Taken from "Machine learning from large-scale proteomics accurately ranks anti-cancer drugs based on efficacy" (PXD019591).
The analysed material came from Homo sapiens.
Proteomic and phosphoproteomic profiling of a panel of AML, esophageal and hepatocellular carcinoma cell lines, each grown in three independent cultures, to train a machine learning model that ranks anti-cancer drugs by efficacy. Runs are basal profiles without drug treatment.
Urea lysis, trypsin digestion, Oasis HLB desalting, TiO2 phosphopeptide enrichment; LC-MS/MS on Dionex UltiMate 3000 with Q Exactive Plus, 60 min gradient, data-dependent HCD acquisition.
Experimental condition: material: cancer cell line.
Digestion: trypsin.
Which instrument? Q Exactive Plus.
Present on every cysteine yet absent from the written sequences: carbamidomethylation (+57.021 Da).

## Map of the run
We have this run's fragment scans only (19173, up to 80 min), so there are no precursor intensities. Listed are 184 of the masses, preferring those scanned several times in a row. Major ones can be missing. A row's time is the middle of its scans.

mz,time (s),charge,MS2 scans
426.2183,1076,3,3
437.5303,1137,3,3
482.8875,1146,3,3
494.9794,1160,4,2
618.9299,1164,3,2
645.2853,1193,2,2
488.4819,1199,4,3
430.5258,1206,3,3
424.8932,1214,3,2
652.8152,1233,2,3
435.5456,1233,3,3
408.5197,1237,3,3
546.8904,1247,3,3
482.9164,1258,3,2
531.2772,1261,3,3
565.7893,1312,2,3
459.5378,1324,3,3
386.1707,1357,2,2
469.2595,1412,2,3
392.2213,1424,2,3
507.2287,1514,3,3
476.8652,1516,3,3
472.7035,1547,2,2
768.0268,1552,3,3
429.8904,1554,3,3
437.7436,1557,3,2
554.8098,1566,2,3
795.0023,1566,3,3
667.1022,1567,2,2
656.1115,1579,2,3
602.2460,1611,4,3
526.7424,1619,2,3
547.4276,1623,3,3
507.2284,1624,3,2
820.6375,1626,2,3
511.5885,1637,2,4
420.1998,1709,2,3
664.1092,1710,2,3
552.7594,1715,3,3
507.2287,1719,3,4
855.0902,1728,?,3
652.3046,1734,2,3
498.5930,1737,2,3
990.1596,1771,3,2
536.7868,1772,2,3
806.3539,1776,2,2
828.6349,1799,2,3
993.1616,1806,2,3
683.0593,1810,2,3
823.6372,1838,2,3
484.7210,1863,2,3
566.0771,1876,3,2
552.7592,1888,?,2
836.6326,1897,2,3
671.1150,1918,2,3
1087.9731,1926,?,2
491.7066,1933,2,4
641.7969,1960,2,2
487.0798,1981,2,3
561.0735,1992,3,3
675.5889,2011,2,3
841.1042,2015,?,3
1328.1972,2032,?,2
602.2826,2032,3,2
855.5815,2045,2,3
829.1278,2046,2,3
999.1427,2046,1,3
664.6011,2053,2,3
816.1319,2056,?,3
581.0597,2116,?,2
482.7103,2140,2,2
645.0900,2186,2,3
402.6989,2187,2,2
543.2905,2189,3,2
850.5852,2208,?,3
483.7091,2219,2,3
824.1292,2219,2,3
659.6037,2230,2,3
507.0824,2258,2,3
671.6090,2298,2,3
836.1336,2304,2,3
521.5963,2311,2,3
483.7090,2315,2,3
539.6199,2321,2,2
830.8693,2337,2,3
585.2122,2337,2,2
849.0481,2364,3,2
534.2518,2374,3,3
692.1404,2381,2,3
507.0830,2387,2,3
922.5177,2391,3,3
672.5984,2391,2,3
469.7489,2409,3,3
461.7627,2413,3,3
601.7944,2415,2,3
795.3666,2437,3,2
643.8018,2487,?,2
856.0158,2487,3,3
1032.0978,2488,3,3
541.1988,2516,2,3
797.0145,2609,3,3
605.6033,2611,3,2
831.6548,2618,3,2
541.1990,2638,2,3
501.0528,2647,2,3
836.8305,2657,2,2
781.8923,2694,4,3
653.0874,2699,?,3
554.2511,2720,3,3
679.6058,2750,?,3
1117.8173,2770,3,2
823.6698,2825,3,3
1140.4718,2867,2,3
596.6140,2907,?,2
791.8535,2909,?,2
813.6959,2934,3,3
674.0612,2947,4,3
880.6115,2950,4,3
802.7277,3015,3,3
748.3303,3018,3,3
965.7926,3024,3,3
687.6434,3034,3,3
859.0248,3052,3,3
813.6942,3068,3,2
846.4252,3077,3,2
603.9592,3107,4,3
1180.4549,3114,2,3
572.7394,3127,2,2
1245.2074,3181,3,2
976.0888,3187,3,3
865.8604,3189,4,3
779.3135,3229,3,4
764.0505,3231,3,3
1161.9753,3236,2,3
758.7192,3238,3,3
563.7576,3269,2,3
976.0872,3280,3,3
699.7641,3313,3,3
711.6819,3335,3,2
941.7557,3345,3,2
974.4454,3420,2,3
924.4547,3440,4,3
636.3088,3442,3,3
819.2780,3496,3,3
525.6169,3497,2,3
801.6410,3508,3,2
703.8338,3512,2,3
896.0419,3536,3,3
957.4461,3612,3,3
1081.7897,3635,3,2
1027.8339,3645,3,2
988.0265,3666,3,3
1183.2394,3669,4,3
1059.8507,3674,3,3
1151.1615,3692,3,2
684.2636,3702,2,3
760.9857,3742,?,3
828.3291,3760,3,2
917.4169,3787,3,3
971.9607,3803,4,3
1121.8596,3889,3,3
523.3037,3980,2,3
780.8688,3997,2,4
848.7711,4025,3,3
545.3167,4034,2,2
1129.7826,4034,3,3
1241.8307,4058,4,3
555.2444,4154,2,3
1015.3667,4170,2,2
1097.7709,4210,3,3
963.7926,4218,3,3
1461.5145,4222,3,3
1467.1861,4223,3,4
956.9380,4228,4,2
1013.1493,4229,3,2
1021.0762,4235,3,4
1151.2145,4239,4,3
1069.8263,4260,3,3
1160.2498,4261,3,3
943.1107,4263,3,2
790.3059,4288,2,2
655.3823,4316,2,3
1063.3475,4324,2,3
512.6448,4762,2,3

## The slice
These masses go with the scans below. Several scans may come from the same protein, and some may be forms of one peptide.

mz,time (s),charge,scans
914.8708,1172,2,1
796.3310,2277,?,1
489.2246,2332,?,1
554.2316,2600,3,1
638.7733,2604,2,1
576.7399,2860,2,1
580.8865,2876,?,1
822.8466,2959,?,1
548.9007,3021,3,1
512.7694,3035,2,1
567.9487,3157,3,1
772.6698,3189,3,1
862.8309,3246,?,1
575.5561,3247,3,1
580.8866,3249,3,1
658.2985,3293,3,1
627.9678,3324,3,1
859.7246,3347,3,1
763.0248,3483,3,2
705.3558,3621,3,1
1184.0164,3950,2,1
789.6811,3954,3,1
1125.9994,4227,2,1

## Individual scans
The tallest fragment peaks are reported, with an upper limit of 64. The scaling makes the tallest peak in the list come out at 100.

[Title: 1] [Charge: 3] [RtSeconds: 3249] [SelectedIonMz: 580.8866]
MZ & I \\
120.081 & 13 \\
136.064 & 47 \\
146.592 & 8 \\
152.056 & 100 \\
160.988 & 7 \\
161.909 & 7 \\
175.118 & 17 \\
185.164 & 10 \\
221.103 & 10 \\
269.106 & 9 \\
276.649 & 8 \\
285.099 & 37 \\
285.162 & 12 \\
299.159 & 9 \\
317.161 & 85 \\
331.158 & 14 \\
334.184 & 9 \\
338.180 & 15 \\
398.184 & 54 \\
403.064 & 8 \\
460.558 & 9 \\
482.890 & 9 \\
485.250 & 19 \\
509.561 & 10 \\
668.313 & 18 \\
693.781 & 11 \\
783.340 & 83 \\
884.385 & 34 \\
Proposed peptide: M[+15.9949]HLPS[+79.9663]PTDS[+79.9663]NFYR (high)
Protein: Epidermal growth factor receptor (EGFR, P00533)
Ion assignments: [(783.340, "y6-H3PO4"), (398.184, "b3"), (285.099, "b2"), (884.385, "y7-H3PO4"), (485.250, "y3"), (668.313, "y5-H3PO4"), (175.118, "y1"), (338.180, "y2"), (331.158, "b6-H3PO4²⁺"), (120.081, "immonium F"), (221.103, "b2-CH4SO"), (334.184, "b3-CH4SO")]

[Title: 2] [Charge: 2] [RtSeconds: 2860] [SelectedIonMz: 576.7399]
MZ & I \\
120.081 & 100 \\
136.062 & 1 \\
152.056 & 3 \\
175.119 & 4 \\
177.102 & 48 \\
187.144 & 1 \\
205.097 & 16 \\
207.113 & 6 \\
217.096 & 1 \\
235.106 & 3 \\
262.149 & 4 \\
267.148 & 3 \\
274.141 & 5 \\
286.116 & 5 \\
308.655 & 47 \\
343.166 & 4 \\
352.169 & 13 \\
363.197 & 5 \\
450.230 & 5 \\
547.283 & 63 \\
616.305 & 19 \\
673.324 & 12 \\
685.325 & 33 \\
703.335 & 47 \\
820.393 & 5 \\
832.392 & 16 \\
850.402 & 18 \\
Proposed peptide: GFFSS[+79.9663]PSTSR (high)
Protein: Epidermal growth factor receptor (EGFR, P00533)
Ion assignments: [(120.081, "immonium F"), (547.283, "y5"), (177.102, "a2"), (308.655, "y6-H3PO4²⁺"), (703.335, "y7-H3PO4"), (616.305, "y6-H3PO4"), (850.402, "y8-H3PO4"), (205.097, "b2"), (207.113, "int. FS-CO"), (363.197, "y3"), (450.230, "y4"), (262.149, "y2"), (175.119, "y1"), (235.106, "int. FS"), (217.096, "int. FS-H2O")]

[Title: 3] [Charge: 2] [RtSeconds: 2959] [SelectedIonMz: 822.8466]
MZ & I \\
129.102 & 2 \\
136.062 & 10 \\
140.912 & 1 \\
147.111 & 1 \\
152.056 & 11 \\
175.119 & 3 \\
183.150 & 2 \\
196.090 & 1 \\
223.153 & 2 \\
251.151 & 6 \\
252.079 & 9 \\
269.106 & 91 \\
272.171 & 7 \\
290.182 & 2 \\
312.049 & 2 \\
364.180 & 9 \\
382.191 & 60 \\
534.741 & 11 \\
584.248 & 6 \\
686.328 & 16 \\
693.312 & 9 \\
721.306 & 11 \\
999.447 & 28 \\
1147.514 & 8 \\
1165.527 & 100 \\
Proposed peptide: MHLPS[+79.9663]PTDSNFYR (high)
Protein: Epidermal growth factor receptor (EGFR, P00533)
Ion assignments: [(1165.527, "y10-H3PO4"), (269.106, "b2"), (382.191, "b3"), (999.447, "y8"), (686.328, "y5"), (534.741, "y9-H3PO4²⁺"), (364.180, "b3-H2O"), (251.151, "int. HL"), (175.119, "y1"), (223.153, "int. HL-CO")]

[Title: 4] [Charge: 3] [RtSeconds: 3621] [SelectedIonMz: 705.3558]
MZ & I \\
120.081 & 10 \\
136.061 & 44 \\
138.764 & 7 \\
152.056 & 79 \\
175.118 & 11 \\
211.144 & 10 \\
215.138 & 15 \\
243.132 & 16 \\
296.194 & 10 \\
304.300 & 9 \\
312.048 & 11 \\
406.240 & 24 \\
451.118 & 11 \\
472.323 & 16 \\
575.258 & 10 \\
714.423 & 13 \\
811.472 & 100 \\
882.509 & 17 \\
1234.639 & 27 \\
Proposed peptide: ELVEPLTPS[+79.9663]GEAPNQALLR (low); or ELVEPLT[+79.9663]PSGEAPNQALLR (very low)
The doubt is over which residue is modified.
Protein: Epidermal growth factor receptor (EGFR, P00533)
Ion assignments, assuming the first: [(811.472, "y7"), (1234.639, "y12-H3PO4"), (406.240, "y7²⁺"), (882.509, "y8"), (472.323, "y4"), (243.132, "b2"), (215.138, "a2"), (714.423, "y6"), (451.118, "int. PS[+79.9663]GE"), (175.118, "y1"), (211.144, "int. PL")]

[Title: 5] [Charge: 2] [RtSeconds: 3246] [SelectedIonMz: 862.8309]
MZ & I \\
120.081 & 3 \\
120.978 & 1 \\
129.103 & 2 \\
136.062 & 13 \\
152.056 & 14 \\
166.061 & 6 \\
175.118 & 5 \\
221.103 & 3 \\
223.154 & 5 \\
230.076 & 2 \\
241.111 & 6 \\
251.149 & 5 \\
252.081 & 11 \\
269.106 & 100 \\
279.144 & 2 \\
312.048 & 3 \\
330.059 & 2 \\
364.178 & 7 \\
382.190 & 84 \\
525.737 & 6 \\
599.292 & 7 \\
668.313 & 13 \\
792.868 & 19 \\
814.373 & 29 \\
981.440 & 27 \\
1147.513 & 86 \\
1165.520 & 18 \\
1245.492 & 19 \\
Against scan 3, the neutral mass is about 79.97 Da heavier. Shared peaks include scan 3's b2, b3 and y1.
Proposed peptide: MHLPS[+79.9663]PTDS[+79.9663]NFYR (fairly high)
Protein: Epidermal growth factor receptor (EGFR, P00533)
Ion assignments: [(269.106, "b2"), (382.190, "b3"), (981.440, "y8-H3PO4"), (1245.492, "y10-H3PO4"), (668.313, "y5-H3PO4"), (364.178, "b3-H2O"), (599.292, "y4"), (241.111, "a2"), (251.149, "int. HL"), (223.154, "int. HL-CO"), (175.118, "y1"), (120.081, "immonium F")]

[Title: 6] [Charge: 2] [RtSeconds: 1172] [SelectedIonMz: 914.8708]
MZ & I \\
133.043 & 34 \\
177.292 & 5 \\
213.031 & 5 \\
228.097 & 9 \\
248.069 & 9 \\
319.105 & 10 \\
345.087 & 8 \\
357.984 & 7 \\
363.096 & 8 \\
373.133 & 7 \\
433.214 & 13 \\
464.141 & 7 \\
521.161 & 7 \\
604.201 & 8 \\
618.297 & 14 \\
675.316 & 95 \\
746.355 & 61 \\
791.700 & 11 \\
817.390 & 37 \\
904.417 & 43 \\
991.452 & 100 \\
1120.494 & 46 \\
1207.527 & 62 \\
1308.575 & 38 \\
Proposed peptide: SACSDTSESSAAGGQGNSR (high)
Protein: Microtubule-actin cross-linking factor 1, isoforms 1/2/3/4/5 (MACF1, Q9UPN3)
Ion assignments: [(991.452, "y11"), (675.316, "y7"), (1207.527, "y13"), (746.355, "y8"), (1120.494, "y12"), (904.417, "y10"), (1308.575, "y14"), (817.390, "y9"), (133.043, "immonium C(cam)"), (618.297, "y6"), (433.214, "y4"), (319.105, "b3"), (248.069, "int. CS"), (363.096, "int. CSD"), (604.201, "b6-H2O"), (345.087, "int. CSD-H2O"), (464.141, "int. CSDT"), (521.161, "b5")]

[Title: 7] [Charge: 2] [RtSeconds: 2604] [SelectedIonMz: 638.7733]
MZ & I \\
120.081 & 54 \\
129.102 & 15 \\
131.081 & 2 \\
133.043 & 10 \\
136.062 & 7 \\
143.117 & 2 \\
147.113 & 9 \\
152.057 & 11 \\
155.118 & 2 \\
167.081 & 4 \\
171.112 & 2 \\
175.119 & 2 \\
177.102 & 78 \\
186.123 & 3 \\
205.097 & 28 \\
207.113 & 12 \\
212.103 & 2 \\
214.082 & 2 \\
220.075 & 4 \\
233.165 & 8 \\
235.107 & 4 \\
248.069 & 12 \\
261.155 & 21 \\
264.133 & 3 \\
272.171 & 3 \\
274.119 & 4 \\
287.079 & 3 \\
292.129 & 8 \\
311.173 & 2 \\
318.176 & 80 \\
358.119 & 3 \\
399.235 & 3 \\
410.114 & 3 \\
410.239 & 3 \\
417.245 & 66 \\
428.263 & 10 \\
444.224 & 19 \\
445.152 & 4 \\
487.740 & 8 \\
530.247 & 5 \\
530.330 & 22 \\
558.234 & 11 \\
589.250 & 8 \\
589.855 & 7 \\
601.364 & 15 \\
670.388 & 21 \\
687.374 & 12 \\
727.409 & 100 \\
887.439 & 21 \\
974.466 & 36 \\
Proposed peptide: GFSCGS[+79.9663]AIVGGGK (high)
Protein: Keratin, type II cytoskeletal 4 (KRT4, P19013) (or a close relative), a common contaminant
Ion assignments: [(727.409, "y9-H3PO4"), (318.176, "y4"), (177.102, "a2"), (417.245, "y5"), (120.081, "immonium F"), (974.466, "y11-H3PO4"), (205.097, "b2"), (530.330, "y6"), (261.155, "y3"), (670.388, "y8-H3PO4"), (887.439, "y10-H3PO4"), (444.224, "y10-H3PO4²⁺"), (601.364, "y7"), (129.102, "y1-H2O"), (207.113, "int. FS-CO"), (248.069, "int. SC"), (133.043, "immonium C(cam)"), (147.113, "y1"), (292.129, "b3"), (487.740, "y11-H3PO4²⁺"), (274.119, "b3-H2O"), (235.107, "int. FS"), (220.075, "int. SC-CO"), (264.133, "a3"), (186.123, "y2-H2O")]

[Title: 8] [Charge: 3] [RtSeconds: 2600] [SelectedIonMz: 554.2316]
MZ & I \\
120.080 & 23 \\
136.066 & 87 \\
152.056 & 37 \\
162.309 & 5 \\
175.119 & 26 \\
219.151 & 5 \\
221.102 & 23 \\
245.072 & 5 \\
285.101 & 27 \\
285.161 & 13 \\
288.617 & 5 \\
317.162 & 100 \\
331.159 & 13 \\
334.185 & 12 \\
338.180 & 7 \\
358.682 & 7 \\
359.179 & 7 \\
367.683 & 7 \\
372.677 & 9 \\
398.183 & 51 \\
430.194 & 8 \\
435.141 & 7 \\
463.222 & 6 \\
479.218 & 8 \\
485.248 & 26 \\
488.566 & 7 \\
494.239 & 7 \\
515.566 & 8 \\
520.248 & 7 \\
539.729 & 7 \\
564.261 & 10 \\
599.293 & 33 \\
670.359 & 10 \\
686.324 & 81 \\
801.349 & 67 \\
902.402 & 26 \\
Relative to scan 1, this peptide measures about 79.97 Da lighter. The peaks in common include that scan's b2, b3, y1, y2 and y3.
Proposed peptide: M[+15.9949]HLPS[+79.9663]PTDSNFYR (high)
Protein: Epidermal growth factor receptor (EGFR, P00533)
Ion assignments: [(686.324, "y5"), (801.349, "y6"), (398.183, "b3"), (599.293, "y4"), (285.101, "b2"), (175.119, "y1"), (902.402, "y7"), (485.248, "y3"), (120.080, "immonium F"), (221.102, "b2-CH4SO"), (331.159, "b6-H3PO4²⁺"), (334.185, "b3-CH4SO"), (564.261, "b5-H3PO4"), (539.729, "b10-H3PO4²⁺"), (338.180, "y2")]

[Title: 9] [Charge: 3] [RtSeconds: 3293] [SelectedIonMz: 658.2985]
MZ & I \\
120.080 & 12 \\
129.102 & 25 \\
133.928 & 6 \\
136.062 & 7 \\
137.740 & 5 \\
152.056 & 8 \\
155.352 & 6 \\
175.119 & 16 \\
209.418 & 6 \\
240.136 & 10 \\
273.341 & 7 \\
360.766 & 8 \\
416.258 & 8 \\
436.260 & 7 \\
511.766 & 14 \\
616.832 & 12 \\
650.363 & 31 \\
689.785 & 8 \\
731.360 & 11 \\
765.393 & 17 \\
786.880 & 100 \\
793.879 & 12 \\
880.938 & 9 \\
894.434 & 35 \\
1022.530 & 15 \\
Proposed peptide: N[+0.9840]GLQS[+79.9663]CPIKEDSFLQR (medium); or NGLQ[+0.9840]S[+79.9663]CPIKEDSFLQR (very low)
Protein: Epidermal growth factor receptor (EGFR, P00533)
Ion assignments, assuming the first: [(786.880, "b14-H3PO4²⁺"), (894.434, "y7"), (650.363, "y5"), (765.393, "y6"), (175.119, "y1"), (1022.530, "y8"), (511.766, "y8²⁺"), (120.080, "immonium F"), (616.832, "y10²⁺"), (731.360, "y12-H3PO4²⁺"), (416.258, "y3")]

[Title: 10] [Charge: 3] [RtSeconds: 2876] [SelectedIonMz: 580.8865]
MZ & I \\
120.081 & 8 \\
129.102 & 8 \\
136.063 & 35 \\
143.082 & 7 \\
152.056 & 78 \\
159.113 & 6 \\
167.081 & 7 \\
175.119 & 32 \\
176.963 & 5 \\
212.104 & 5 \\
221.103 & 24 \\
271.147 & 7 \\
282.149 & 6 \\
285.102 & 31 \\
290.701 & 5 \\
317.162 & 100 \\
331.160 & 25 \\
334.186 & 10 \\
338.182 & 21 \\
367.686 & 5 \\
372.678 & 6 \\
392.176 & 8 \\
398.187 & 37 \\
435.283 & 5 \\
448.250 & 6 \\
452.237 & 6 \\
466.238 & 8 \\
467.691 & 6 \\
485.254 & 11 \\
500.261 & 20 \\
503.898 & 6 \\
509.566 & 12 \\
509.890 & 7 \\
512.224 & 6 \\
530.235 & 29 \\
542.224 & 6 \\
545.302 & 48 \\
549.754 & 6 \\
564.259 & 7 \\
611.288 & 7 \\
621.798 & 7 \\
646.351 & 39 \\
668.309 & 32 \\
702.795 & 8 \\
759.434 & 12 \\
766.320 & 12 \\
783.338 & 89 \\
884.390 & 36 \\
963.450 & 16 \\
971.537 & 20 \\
The same precursor as scan 1, but 6 min earlier. Recurring here: scan 1's b2, b3, y1, y2 and y3.
Proposed peptide: M[+15.9949]HLPS[+79.9663]PTDS[+79.9663]NFYR (high)
Protein: Epidermal growth factor receptor (EGFR, P00533)
Ion assignments: [(783.338, "y6-H3PO4"), (398.187, "b3"), (884.390, "y7-H3PO4"), (668.309, "y5-H3PO4"), (175.119, "y1"), (285.102, "b2"), (331.160, "b6-H3PO4²⁺"), (221.103, "b2-CH4SO"), (338.182, "y2"), (485.254, "y3"), (334.186, "b3-CH4SO"), (392.176, "y6-H3PO4²⁺"), (120.081, "immonium F"), (564.259, "b5-H3PO4")]

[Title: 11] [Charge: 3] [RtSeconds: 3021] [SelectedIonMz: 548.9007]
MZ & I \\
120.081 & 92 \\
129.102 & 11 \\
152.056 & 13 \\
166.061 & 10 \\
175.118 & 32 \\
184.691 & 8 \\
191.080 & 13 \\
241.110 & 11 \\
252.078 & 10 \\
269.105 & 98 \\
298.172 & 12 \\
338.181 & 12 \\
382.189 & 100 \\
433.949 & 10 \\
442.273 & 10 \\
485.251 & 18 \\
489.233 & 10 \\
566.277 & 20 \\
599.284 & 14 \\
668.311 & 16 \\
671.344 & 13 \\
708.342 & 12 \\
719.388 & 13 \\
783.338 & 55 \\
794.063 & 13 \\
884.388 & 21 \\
Same neutral mass as scan 3, in a different charge state. A modification may sit on another residue here, which would move the fragments between the two sites. Shared peaks include that scan's b2, b3 and y1.
Proposed peptide: MHLPSPTDS[+79.9663]NFYR (high)
Protein: Epidermal growth factor receptor (EGFR, P00533)
Ion assignments: [(382.189, "b3"), (269.105, "b2"), (120.081, "immonium F"), (783.338, "y6-H3PO4"), (175.118, "y1"), (884.388, "y7-H3PO4"), (566.277, "b5"), (485.251, "y3"), (668.311, "y5-H3PO4"), (599.284, "y4"), (338.181, "y2"), (708.342, "y12-H3PO4²⁺"), (241.110, "a2")]

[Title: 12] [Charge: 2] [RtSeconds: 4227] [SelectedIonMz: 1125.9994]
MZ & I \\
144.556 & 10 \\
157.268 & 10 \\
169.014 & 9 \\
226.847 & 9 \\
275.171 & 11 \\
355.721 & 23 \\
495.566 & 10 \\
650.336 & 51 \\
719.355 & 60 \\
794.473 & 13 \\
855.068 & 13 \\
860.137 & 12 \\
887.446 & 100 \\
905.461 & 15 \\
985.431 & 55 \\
Proposed peptide: SVLCST[+79.9663]PTINIPAS[+79.9663]PFMQK (very low); or SVLCS[+79.9663]TPTINIPAS[+79.9663]PFMQK (very low); or S[+79.9663]VLCSTPTINIPAS[+79.9663]PFMQK (very low)
The doubt is over which residue is modified.
Protein: Lymphokine-activated killer T-cell-originated protein kinase (PBK, Q96KB5), if the peptide is right
Ion assignments, assuming the first: [(887.446, "y8-H3PO4"), (719.355, "y6-H3PO4"), (985.431, "y8"), (650.336, "y5"), (275.171, "y2")]

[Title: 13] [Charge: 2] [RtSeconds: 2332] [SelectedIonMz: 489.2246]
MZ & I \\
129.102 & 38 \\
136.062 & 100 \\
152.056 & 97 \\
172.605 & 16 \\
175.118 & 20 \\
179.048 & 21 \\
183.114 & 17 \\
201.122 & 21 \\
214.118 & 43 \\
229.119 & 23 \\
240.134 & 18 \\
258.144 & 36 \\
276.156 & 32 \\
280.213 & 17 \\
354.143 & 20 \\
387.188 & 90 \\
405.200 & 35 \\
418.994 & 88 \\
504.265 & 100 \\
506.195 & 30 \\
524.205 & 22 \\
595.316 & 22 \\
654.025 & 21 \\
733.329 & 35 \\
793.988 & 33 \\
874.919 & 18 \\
Proposed peptide: KEEGEEEK (fairly high)
Protein: Cilia- and flagella-associated protein 65 (CFAP65, Q6ZU64)
Ion assignments: [(387.188, "b3"), (129.102, "y1-H2O"), (258.144, "b2"), (405.200, "y3"), (276.156, "y2"), (240.134, "b2-H2O")]

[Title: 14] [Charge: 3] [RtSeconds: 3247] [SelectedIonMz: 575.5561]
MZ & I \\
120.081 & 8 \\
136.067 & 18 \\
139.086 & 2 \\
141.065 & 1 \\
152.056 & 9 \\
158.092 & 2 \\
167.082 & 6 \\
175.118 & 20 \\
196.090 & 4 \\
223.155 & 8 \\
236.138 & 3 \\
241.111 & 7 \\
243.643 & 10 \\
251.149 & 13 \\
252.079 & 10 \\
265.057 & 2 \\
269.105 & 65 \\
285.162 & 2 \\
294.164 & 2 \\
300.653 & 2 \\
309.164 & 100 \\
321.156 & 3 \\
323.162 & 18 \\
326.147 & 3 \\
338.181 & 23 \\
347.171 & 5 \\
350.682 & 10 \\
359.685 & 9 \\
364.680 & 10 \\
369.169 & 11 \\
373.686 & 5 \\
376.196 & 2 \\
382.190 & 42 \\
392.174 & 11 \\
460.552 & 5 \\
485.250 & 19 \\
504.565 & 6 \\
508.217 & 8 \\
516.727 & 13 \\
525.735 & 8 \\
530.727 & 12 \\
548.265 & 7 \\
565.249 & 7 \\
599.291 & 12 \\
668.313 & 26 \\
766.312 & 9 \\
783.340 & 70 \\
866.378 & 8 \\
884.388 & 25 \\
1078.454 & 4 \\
Same neutral mass as scan 5, in a different charge state and at about the same time. Shared peaks include scan 5's b2, b3, y1 and y4.
Proposed peptide: MHLPS[+79.9663]PTDS[+79.9663]NFYR (high)
Protein: Epidermal growth factor receptor (EGFR, P00533)
Ion assignments: [(783.340, "y6-H3PO4"), (269.105, "b2"), (382.190, "b3"), (668.313, "y5-H3PO4"), (884.388, "y7-H3PO4"), (338.181, "y2"), (175.118, "y1"), (485.250, "y3"), (323.162, "b6-H3PO4²⁺"), (251.149, "int. HL"), (599.291, "y4"), (392.174, "y6-H3PO4²⁺"), (120.081, "immonium F"), (223.155, "int. HL-CO"), (548.265, "b5-H3PO4"), (241.111, "a2"), (373.686, "b7-H3PO4²⁺"), (321.156, "y2-NH3"), (265.057, "int. PS[+79.9663]"), (158.092, "y1-NH3")]

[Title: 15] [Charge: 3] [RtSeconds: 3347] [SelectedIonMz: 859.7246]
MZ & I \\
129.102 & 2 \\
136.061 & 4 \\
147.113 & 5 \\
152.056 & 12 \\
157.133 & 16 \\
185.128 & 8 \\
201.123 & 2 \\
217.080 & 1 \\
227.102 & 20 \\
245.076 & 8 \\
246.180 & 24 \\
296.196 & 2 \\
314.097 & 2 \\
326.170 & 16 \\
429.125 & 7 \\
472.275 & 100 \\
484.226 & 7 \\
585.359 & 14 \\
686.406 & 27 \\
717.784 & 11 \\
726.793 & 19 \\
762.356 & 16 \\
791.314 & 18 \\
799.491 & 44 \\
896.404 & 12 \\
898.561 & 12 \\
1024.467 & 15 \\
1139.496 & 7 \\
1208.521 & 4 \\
Proposed peptide: ALSSLHGDDQDS[+79.9663]EDEVLTIPEVK (high)
Protein: Cation-independent mannose-6-phosphate receptor (IGF2R, P11717)
Ion assignments: [(472.275, "b5"), (799.491, "y7"), (686.406, "y6"), (246.180, "y2"), (227.102, "int. PE"), (726.793, "b14-H3PO4²⁺"), (791.314, "b15-H3PO4²⁺"), (326.170, "int. PEV"), (157.133, "a2"), (1024.467, "b10"), (585.359, "y5"), (896.404, "b9"), (898.561, "y8"), (185.128, "b2"), (245.076, "int. ED"), (1139.496, "b11"), (147.113, "y1"), (1208.521, "b12-H3PO4"), (129.102, "y1-H2O"), (201.123, "int. LS"), (217.080, "int. ED-CO")]

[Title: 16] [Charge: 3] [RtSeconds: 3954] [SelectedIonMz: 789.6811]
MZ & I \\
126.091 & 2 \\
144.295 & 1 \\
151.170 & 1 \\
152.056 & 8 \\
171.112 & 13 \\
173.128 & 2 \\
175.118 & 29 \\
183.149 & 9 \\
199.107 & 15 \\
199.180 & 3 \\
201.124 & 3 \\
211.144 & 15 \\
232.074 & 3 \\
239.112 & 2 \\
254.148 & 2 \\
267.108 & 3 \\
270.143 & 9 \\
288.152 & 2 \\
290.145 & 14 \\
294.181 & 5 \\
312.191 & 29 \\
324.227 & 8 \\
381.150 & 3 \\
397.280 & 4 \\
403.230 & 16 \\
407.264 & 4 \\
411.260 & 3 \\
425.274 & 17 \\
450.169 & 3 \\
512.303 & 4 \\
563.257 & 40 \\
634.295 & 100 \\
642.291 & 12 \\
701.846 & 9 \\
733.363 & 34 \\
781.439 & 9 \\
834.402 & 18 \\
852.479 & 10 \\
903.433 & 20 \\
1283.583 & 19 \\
Proposed peptide: TPLLSSLS[+79.9663]ATSNNS[+79.9663]TVACIDR (very low); or TPLLSS[+79.9663]LSATSNNS[+79.9663]TVACIDR (very low); or TPLLSSLSATS[+79.9663]NNS[+79.9663]TVACIDR (very low); or TPLLSSLSAT[+79.9663]SNNS[+79.9663]TVACIDR (very low)
The doubt is over which residue is modified.
Protein: Epidermal growth factor receptor (EGFR, P00533), if the peptide is right
Ion assignments, assuming the first: [(634.295, "y5"), (563.257, "y4"), (733.363, "y6"), (175.118, "y1"), (312.191, "b3"), (903.433, "y8-H3PO4"), (425.274, "b4"), (403.230, "y3"), (211.144, "int. PL"), (199.107, "b2"), (290.145, "y2"), (171.112, "a2"), (852.479, "b9-H3PO4"), (183.149, "int. PL-CO"), (781.439, "b8-H3PO4"), (270.143, "int. LSS-H2O"), (324.227, "int. PLL"), (294.181, "b3-H2O"), (512.303, "b5"), (397.280, "a4"), (407.264, "b4-H2O"), (232.074, "int. AC"), (411.260, "int. PLLS"), (201.124, "int. LS"), (288.152, "int. LSS"), (173.128, "int. LS-CO")]

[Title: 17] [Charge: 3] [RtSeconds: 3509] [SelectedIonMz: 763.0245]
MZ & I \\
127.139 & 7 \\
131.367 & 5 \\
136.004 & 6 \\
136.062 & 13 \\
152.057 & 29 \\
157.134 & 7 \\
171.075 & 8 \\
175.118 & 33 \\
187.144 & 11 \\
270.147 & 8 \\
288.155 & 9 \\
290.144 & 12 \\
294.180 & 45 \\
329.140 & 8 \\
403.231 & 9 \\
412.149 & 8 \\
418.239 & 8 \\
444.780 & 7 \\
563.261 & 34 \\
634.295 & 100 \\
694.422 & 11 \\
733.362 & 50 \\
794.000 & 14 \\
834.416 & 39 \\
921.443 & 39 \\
Proposed peptide: T[+79.9663]PLLSSLSATSNNSTVACIDR (medium); or TPLLSSLSATS[+79.9663]NNSTVACIDR (very low)
The doubt is over which residue is modified.
Protein: Epidermal growth factor receptor (EGFR, P00533)
Ion assignments, assuming the first: [(634.295, "y5"), (733.362, "y6"), (294.180, "b3-H3PO4"), (834.416, "y7"), (921.443, "y8"), (563.261, "y4"), (175.118, "y1"), (290.144, "y2"), (403.231, "y3"), (288.155, "int. LSS")]

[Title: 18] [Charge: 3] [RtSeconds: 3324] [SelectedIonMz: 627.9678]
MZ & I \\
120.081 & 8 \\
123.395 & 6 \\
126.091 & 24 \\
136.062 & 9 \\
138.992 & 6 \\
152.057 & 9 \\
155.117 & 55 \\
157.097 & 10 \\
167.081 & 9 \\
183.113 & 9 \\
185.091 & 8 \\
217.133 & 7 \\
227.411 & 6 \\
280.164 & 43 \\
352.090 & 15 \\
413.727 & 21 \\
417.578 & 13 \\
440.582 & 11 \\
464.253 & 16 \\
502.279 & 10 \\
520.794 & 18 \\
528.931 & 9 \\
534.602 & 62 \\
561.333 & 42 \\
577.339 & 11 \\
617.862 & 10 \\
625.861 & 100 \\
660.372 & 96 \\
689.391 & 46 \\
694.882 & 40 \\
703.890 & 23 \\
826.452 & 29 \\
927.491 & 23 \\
Proposed peptide: unknown

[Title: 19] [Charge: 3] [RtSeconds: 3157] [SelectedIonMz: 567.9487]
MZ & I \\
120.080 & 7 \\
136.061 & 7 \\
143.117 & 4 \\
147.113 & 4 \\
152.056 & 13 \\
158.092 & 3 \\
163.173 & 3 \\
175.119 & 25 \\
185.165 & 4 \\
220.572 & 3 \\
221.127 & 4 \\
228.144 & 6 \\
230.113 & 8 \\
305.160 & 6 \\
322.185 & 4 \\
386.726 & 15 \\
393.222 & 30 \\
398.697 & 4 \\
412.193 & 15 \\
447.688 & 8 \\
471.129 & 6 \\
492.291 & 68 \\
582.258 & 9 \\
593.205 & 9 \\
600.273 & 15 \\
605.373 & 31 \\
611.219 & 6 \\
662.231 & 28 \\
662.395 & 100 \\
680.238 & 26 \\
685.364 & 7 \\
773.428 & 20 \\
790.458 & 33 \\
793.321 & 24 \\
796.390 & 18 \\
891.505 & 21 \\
Proposed peptide: RAS[+79.9663]DTSLTQGIVAFR (high)
Protein: Serine/threonine-protein kinase SIK2 (SIK2, Q9H0K1)
Ion assignments: [(662.395, "y6"), (492.291, "y4"), (790.458, "y7"), (605.373, "y5"), (393.222, "y3"), (680.238, "b6-H2O"), (175.119, "y1"), (793.321, "b7-H2O"), (891.505, "y8"), (773.428, "y7-NH3"), (412.193, "b4-H3PO4"), (600.273, "b6-H3PO4"), (593.205, "b5-H2O"), (230.113, "int. TQ"), (447.688, "b8-H2O²⁺"), (120.080, "immonium F"), (228.144, "b2"), (611.219, "b5"), (305.160, "y2-NH3"), (322.185, "y2"), (158.092, "y1-NH3")]

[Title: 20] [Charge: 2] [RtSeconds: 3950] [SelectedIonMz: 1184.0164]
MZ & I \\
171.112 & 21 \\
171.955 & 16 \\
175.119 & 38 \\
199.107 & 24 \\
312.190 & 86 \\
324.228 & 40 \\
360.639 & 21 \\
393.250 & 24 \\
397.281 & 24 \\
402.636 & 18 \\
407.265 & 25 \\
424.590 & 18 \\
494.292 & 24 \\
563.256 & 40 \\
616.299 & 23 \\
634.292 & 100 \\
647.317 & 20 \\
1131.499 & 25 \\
Proposed peptide: TPLLS[+79.9663]SLSATSNNS[+79.9663]TVACIDR (very low); or TPLLSSLS[+79.9663]ATSNNS[+79.9663]TVACIDR (very low); or TPLLSS[+79.9663]LSATSNNS[+79.9663]TVACIDR (very low); or TPLLS[+79.9663]SLSATS[+79.9663]NNSTVACIDR (very low)
The doubt is over which residue is modified.
Protein: Epidermal growth factor receptor (EGFR, P00533), if the peptide is right
Ion assignments, assuming the first: [(634.292, "y5"), (312.190, "b3"), (563.256, "y4"), (324.228, "int. PLL"), (175.119, "y1"), (407.265, "b4-H2O"), (1131.499, "y10-H3PO4"), (199.107, "b2"), (494.292, "b5-H3PO4"), (171.112, "a2")]

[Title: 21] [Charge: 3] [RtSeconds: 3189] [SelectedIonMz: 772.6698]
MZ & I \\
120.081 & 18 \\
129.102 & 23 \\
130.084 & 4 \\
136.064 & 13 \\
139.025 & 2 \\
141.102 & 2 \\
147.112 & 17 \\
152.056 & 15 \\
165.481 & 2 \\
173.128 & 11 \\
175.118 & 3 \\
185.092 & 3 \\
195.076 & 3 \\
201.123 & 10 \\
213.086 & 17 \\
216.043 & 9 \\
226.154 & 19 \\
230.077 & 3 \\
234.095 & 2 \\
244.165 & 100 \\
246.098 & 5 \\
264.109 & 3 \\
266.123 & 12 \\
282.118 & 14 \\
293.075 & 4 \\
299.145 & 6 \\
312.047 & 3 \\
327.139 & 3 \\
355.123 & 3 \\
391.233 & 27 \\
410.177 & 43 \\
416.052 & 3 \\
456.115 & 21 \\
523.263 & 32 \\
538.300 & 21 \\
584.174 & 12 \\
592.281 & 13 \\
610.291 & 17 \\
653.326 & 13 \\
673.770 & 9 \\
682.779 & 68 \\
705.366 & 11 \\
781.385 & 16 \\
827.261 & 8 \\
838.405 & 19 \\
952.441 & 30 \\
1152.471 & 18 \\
Proposed peptide: GSHQISLDNPDY[+79.9663]QQDFFPK (high)
Protein: Epidermal growth factor receptor (EGFR, P00533)
Ion assignments: [(244.165, "y2"), (682.779, "y10²⁺"), (410.177, "b4"), (523.263, "b5"), (952.441, "b9"), (391.233, "y3"), (129.102, "y1-H2O"), (456.115, "int. PDY[+79.9663]"), (538.300, "y4"), (838.405, "b8"), (226.154, "y2-H2O"), (120.081, "immonium F"), (1152.471, "y8"), (213.086, "int. PD"), (610.291, "b6"), (147.112, "y1"), (781.385, "y6"), (282.118, "b3"), (592.281, "b6-H2O"), (653.326, "y5"), (266.123, "int. HQ"), (584.174, "int. PDY[+79.9663]Q"), (173.128, "int. IS-CO"), (705.366, "b7-H2O"), (201.123, "int. IS"), (673.770, "y10-H2O²⁺"), (216.043, "immonium Y(ph)"), (827.261, "int. PDY[+79.9663]QQD"), (130.084, "y1-NH3"), (264.109, "b3-H2O"), (185.092, "int. PD-CO"), (230.077, "int. DN")]

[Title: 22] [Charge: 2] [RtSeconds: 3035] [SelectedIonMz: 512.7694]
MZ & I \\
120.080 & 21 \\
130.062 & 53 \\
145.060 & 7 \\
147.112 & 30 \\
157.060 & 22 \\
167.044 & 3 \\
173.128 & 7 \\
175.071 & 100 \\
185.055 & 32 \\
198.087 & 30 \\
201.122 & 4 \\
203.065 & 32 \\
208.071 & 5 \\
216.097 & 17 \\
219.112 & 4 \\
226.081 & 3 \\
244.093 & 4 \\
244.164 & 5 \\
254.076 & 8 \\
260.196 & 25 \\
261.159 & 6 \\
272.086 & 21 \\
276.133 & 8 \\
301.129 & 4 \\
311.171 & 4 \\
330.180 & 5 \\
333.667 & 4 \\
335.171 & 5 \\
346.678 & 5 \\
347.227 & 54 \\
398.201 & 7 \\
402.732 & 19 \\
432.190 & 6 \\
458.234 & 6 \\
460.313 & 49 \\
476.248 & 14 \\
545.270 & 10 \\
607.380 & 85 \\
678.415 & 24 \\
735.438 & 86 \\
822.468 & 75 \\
Proposed peptide: DSSGAFLSLK (high)
Protein: GRB10-interacting GYF protein 2 (GIGYF2, Q6Y7W6)
Ion assignments: [(175.071, "a2"), (735.438, "y7"), (607.380, "y5"), (822.468, "y8"), (347.227, "y3"), (460.313, "y4"), (185.055, "b2-H2O"), (203.065, "b2"), (147.112, "y1"), (198.087, "int. SGA-H2O"), (260.196, "y2"), (678.415, "y6"), (272.086, "b3-H2O"), (120.080, "immonium F"), (402.732, "y8-H2O²⁺"), (216.097, "int. SGA"), (276.133, "int. GAF"), (173.128, "int. LS-CO"), (145.060, "int. SG"), (261.159, "int. FL"), (201.122, "int. LS"), (219.112, "int. AF")]

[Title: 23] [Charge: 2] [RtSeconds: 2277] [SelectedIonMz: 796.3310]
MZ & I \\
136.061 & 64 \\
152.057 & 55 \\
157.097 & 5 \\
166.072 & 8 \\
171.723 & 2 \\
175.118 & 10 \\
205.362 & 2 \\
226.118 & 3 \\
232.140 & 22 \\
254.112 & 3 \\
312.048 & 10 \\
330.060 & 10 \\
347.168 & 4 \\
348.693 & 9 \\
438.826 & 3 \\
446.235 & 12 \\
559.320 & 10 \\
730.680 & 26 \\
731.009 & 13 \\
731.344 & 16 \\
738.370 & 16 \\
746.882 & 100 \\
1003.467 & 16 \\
Proposed peptide: KPWT[+79.9663]AVDTS[+79.9663]VDGR (low); or KPWT[+79.9663]AVDT[+79.9663]SVDGR (very low)
The doubt is over which residue is modified.
Protein: Cation-independent mannose-6-phosphate receptor (IGF2R, P11717)
Ion assignments, assuming the first: [(232.140, "y2"), (731.344, "y7-H3PO4"), (446.235, "y4"), (175.118, "y1"), (347.168, "y3")]

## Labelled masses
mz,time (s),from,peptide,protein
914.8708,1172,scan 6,SACSDTSESSAAGGQGNSR,MACF1
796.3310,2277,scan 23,KPWT[+79.9663]AVDTS[+79.9663]VDGR (site uncertain),IGF2R
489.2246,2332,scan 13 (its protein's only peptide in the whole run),KEEGEEEK,CFAP65 (rests on one peptide)
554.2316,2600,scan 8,M[+15.9949]HLPS[+79.9663]PTDSNFYR,EGFR
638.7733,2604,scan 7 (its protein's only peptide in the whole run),GFSCGS[+79.9663]AIVGGGK,"KRT4 (or a close relative), a contaminant (rests on one peptide)"
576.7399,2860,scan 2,GFFSS[+79.9663]PSTSR,EGFR
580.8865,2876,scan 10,M[+15.9949]HLPS[+79.9663]PTDS[+79.9663]NFYR,EGFR
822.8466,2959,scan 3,MHLPS[+79.9663]PTDSNFYR,EGFR
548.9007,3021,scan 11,MHLPSPTDS[+79.9663]NFYR,EGFR
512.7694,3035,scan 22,DSSGAFLSLK,GIGYF2
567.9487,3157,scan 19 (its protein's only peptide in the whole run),RAS[+79.9663]DTSLTQGIVAFR,SIK2 (rests on one peptide)
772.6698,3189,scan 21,GSHQISLDNPDY[+79.9663]QQDFFPK,EGFR
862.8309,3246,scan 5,MHLPS[+79.9663]PTDS[+79.9663]NFYR,EGFR
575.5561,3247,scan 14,MHLPS[+79.9663]PTDS[+79.9663]NFYR,EGFR
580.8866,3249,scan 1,M[+15.9949]HLPS[+79.9663]PTDS[+79.9663]NFYR,EGFR
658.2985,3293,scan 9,N[+0.9840]GLQS[+79.9663]CPIKEDSFLQR (uncertain),EGFR
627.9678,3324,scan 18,unlabelled,-
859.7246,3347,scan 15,ALSSLHGDDQDS[+79.9663]EDEVLTIPEVK,IGF2R
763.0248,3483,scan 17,T[+79.9663]PLLSSLSATSNNSTVACIDR (site uncertain),EGFR
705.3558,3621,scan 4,ELVEPLTPS[+79.9663]GEAPNQALLR (site uncertain),EGFR
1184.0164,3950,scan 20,TPLLS[+79.9663]SLSATSNNS[+79.9663]TVACIDR (only a guess),"EGFR, if the peptide is right"
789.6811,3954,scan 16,TPLLSSLS[+79.9663]ATSNNS[+79.9663]TVACIDR (only a guess),"EGFR, if the peptide is right"
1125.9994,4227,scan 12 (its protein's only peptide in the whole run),SVLCST[+79.9663]PTINIPAS[+79.9663]PFMQK (only a guess),"PBK, if the peptide is right (rests on one peptide)"

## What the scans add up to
- Scans 1, 2, 3, 4, 5, 8, 9, 10, 11, 14, 17 and 21: 6 peptides of Epidermal growth factor receptor (EGFR, P00533). These scans cover residues 687-705, 987-999, 1022-1068 and 1161-1179 of its 1210 residues. Scans 16 and 20 may belong here too.
- Scans 15 and 23: 2 peptides of Cation-independent mannose-6-phosphate receptor (IGF2R, P11717). These scans cover residues 1104-1116 and 2398-2420 of its 2491 residues.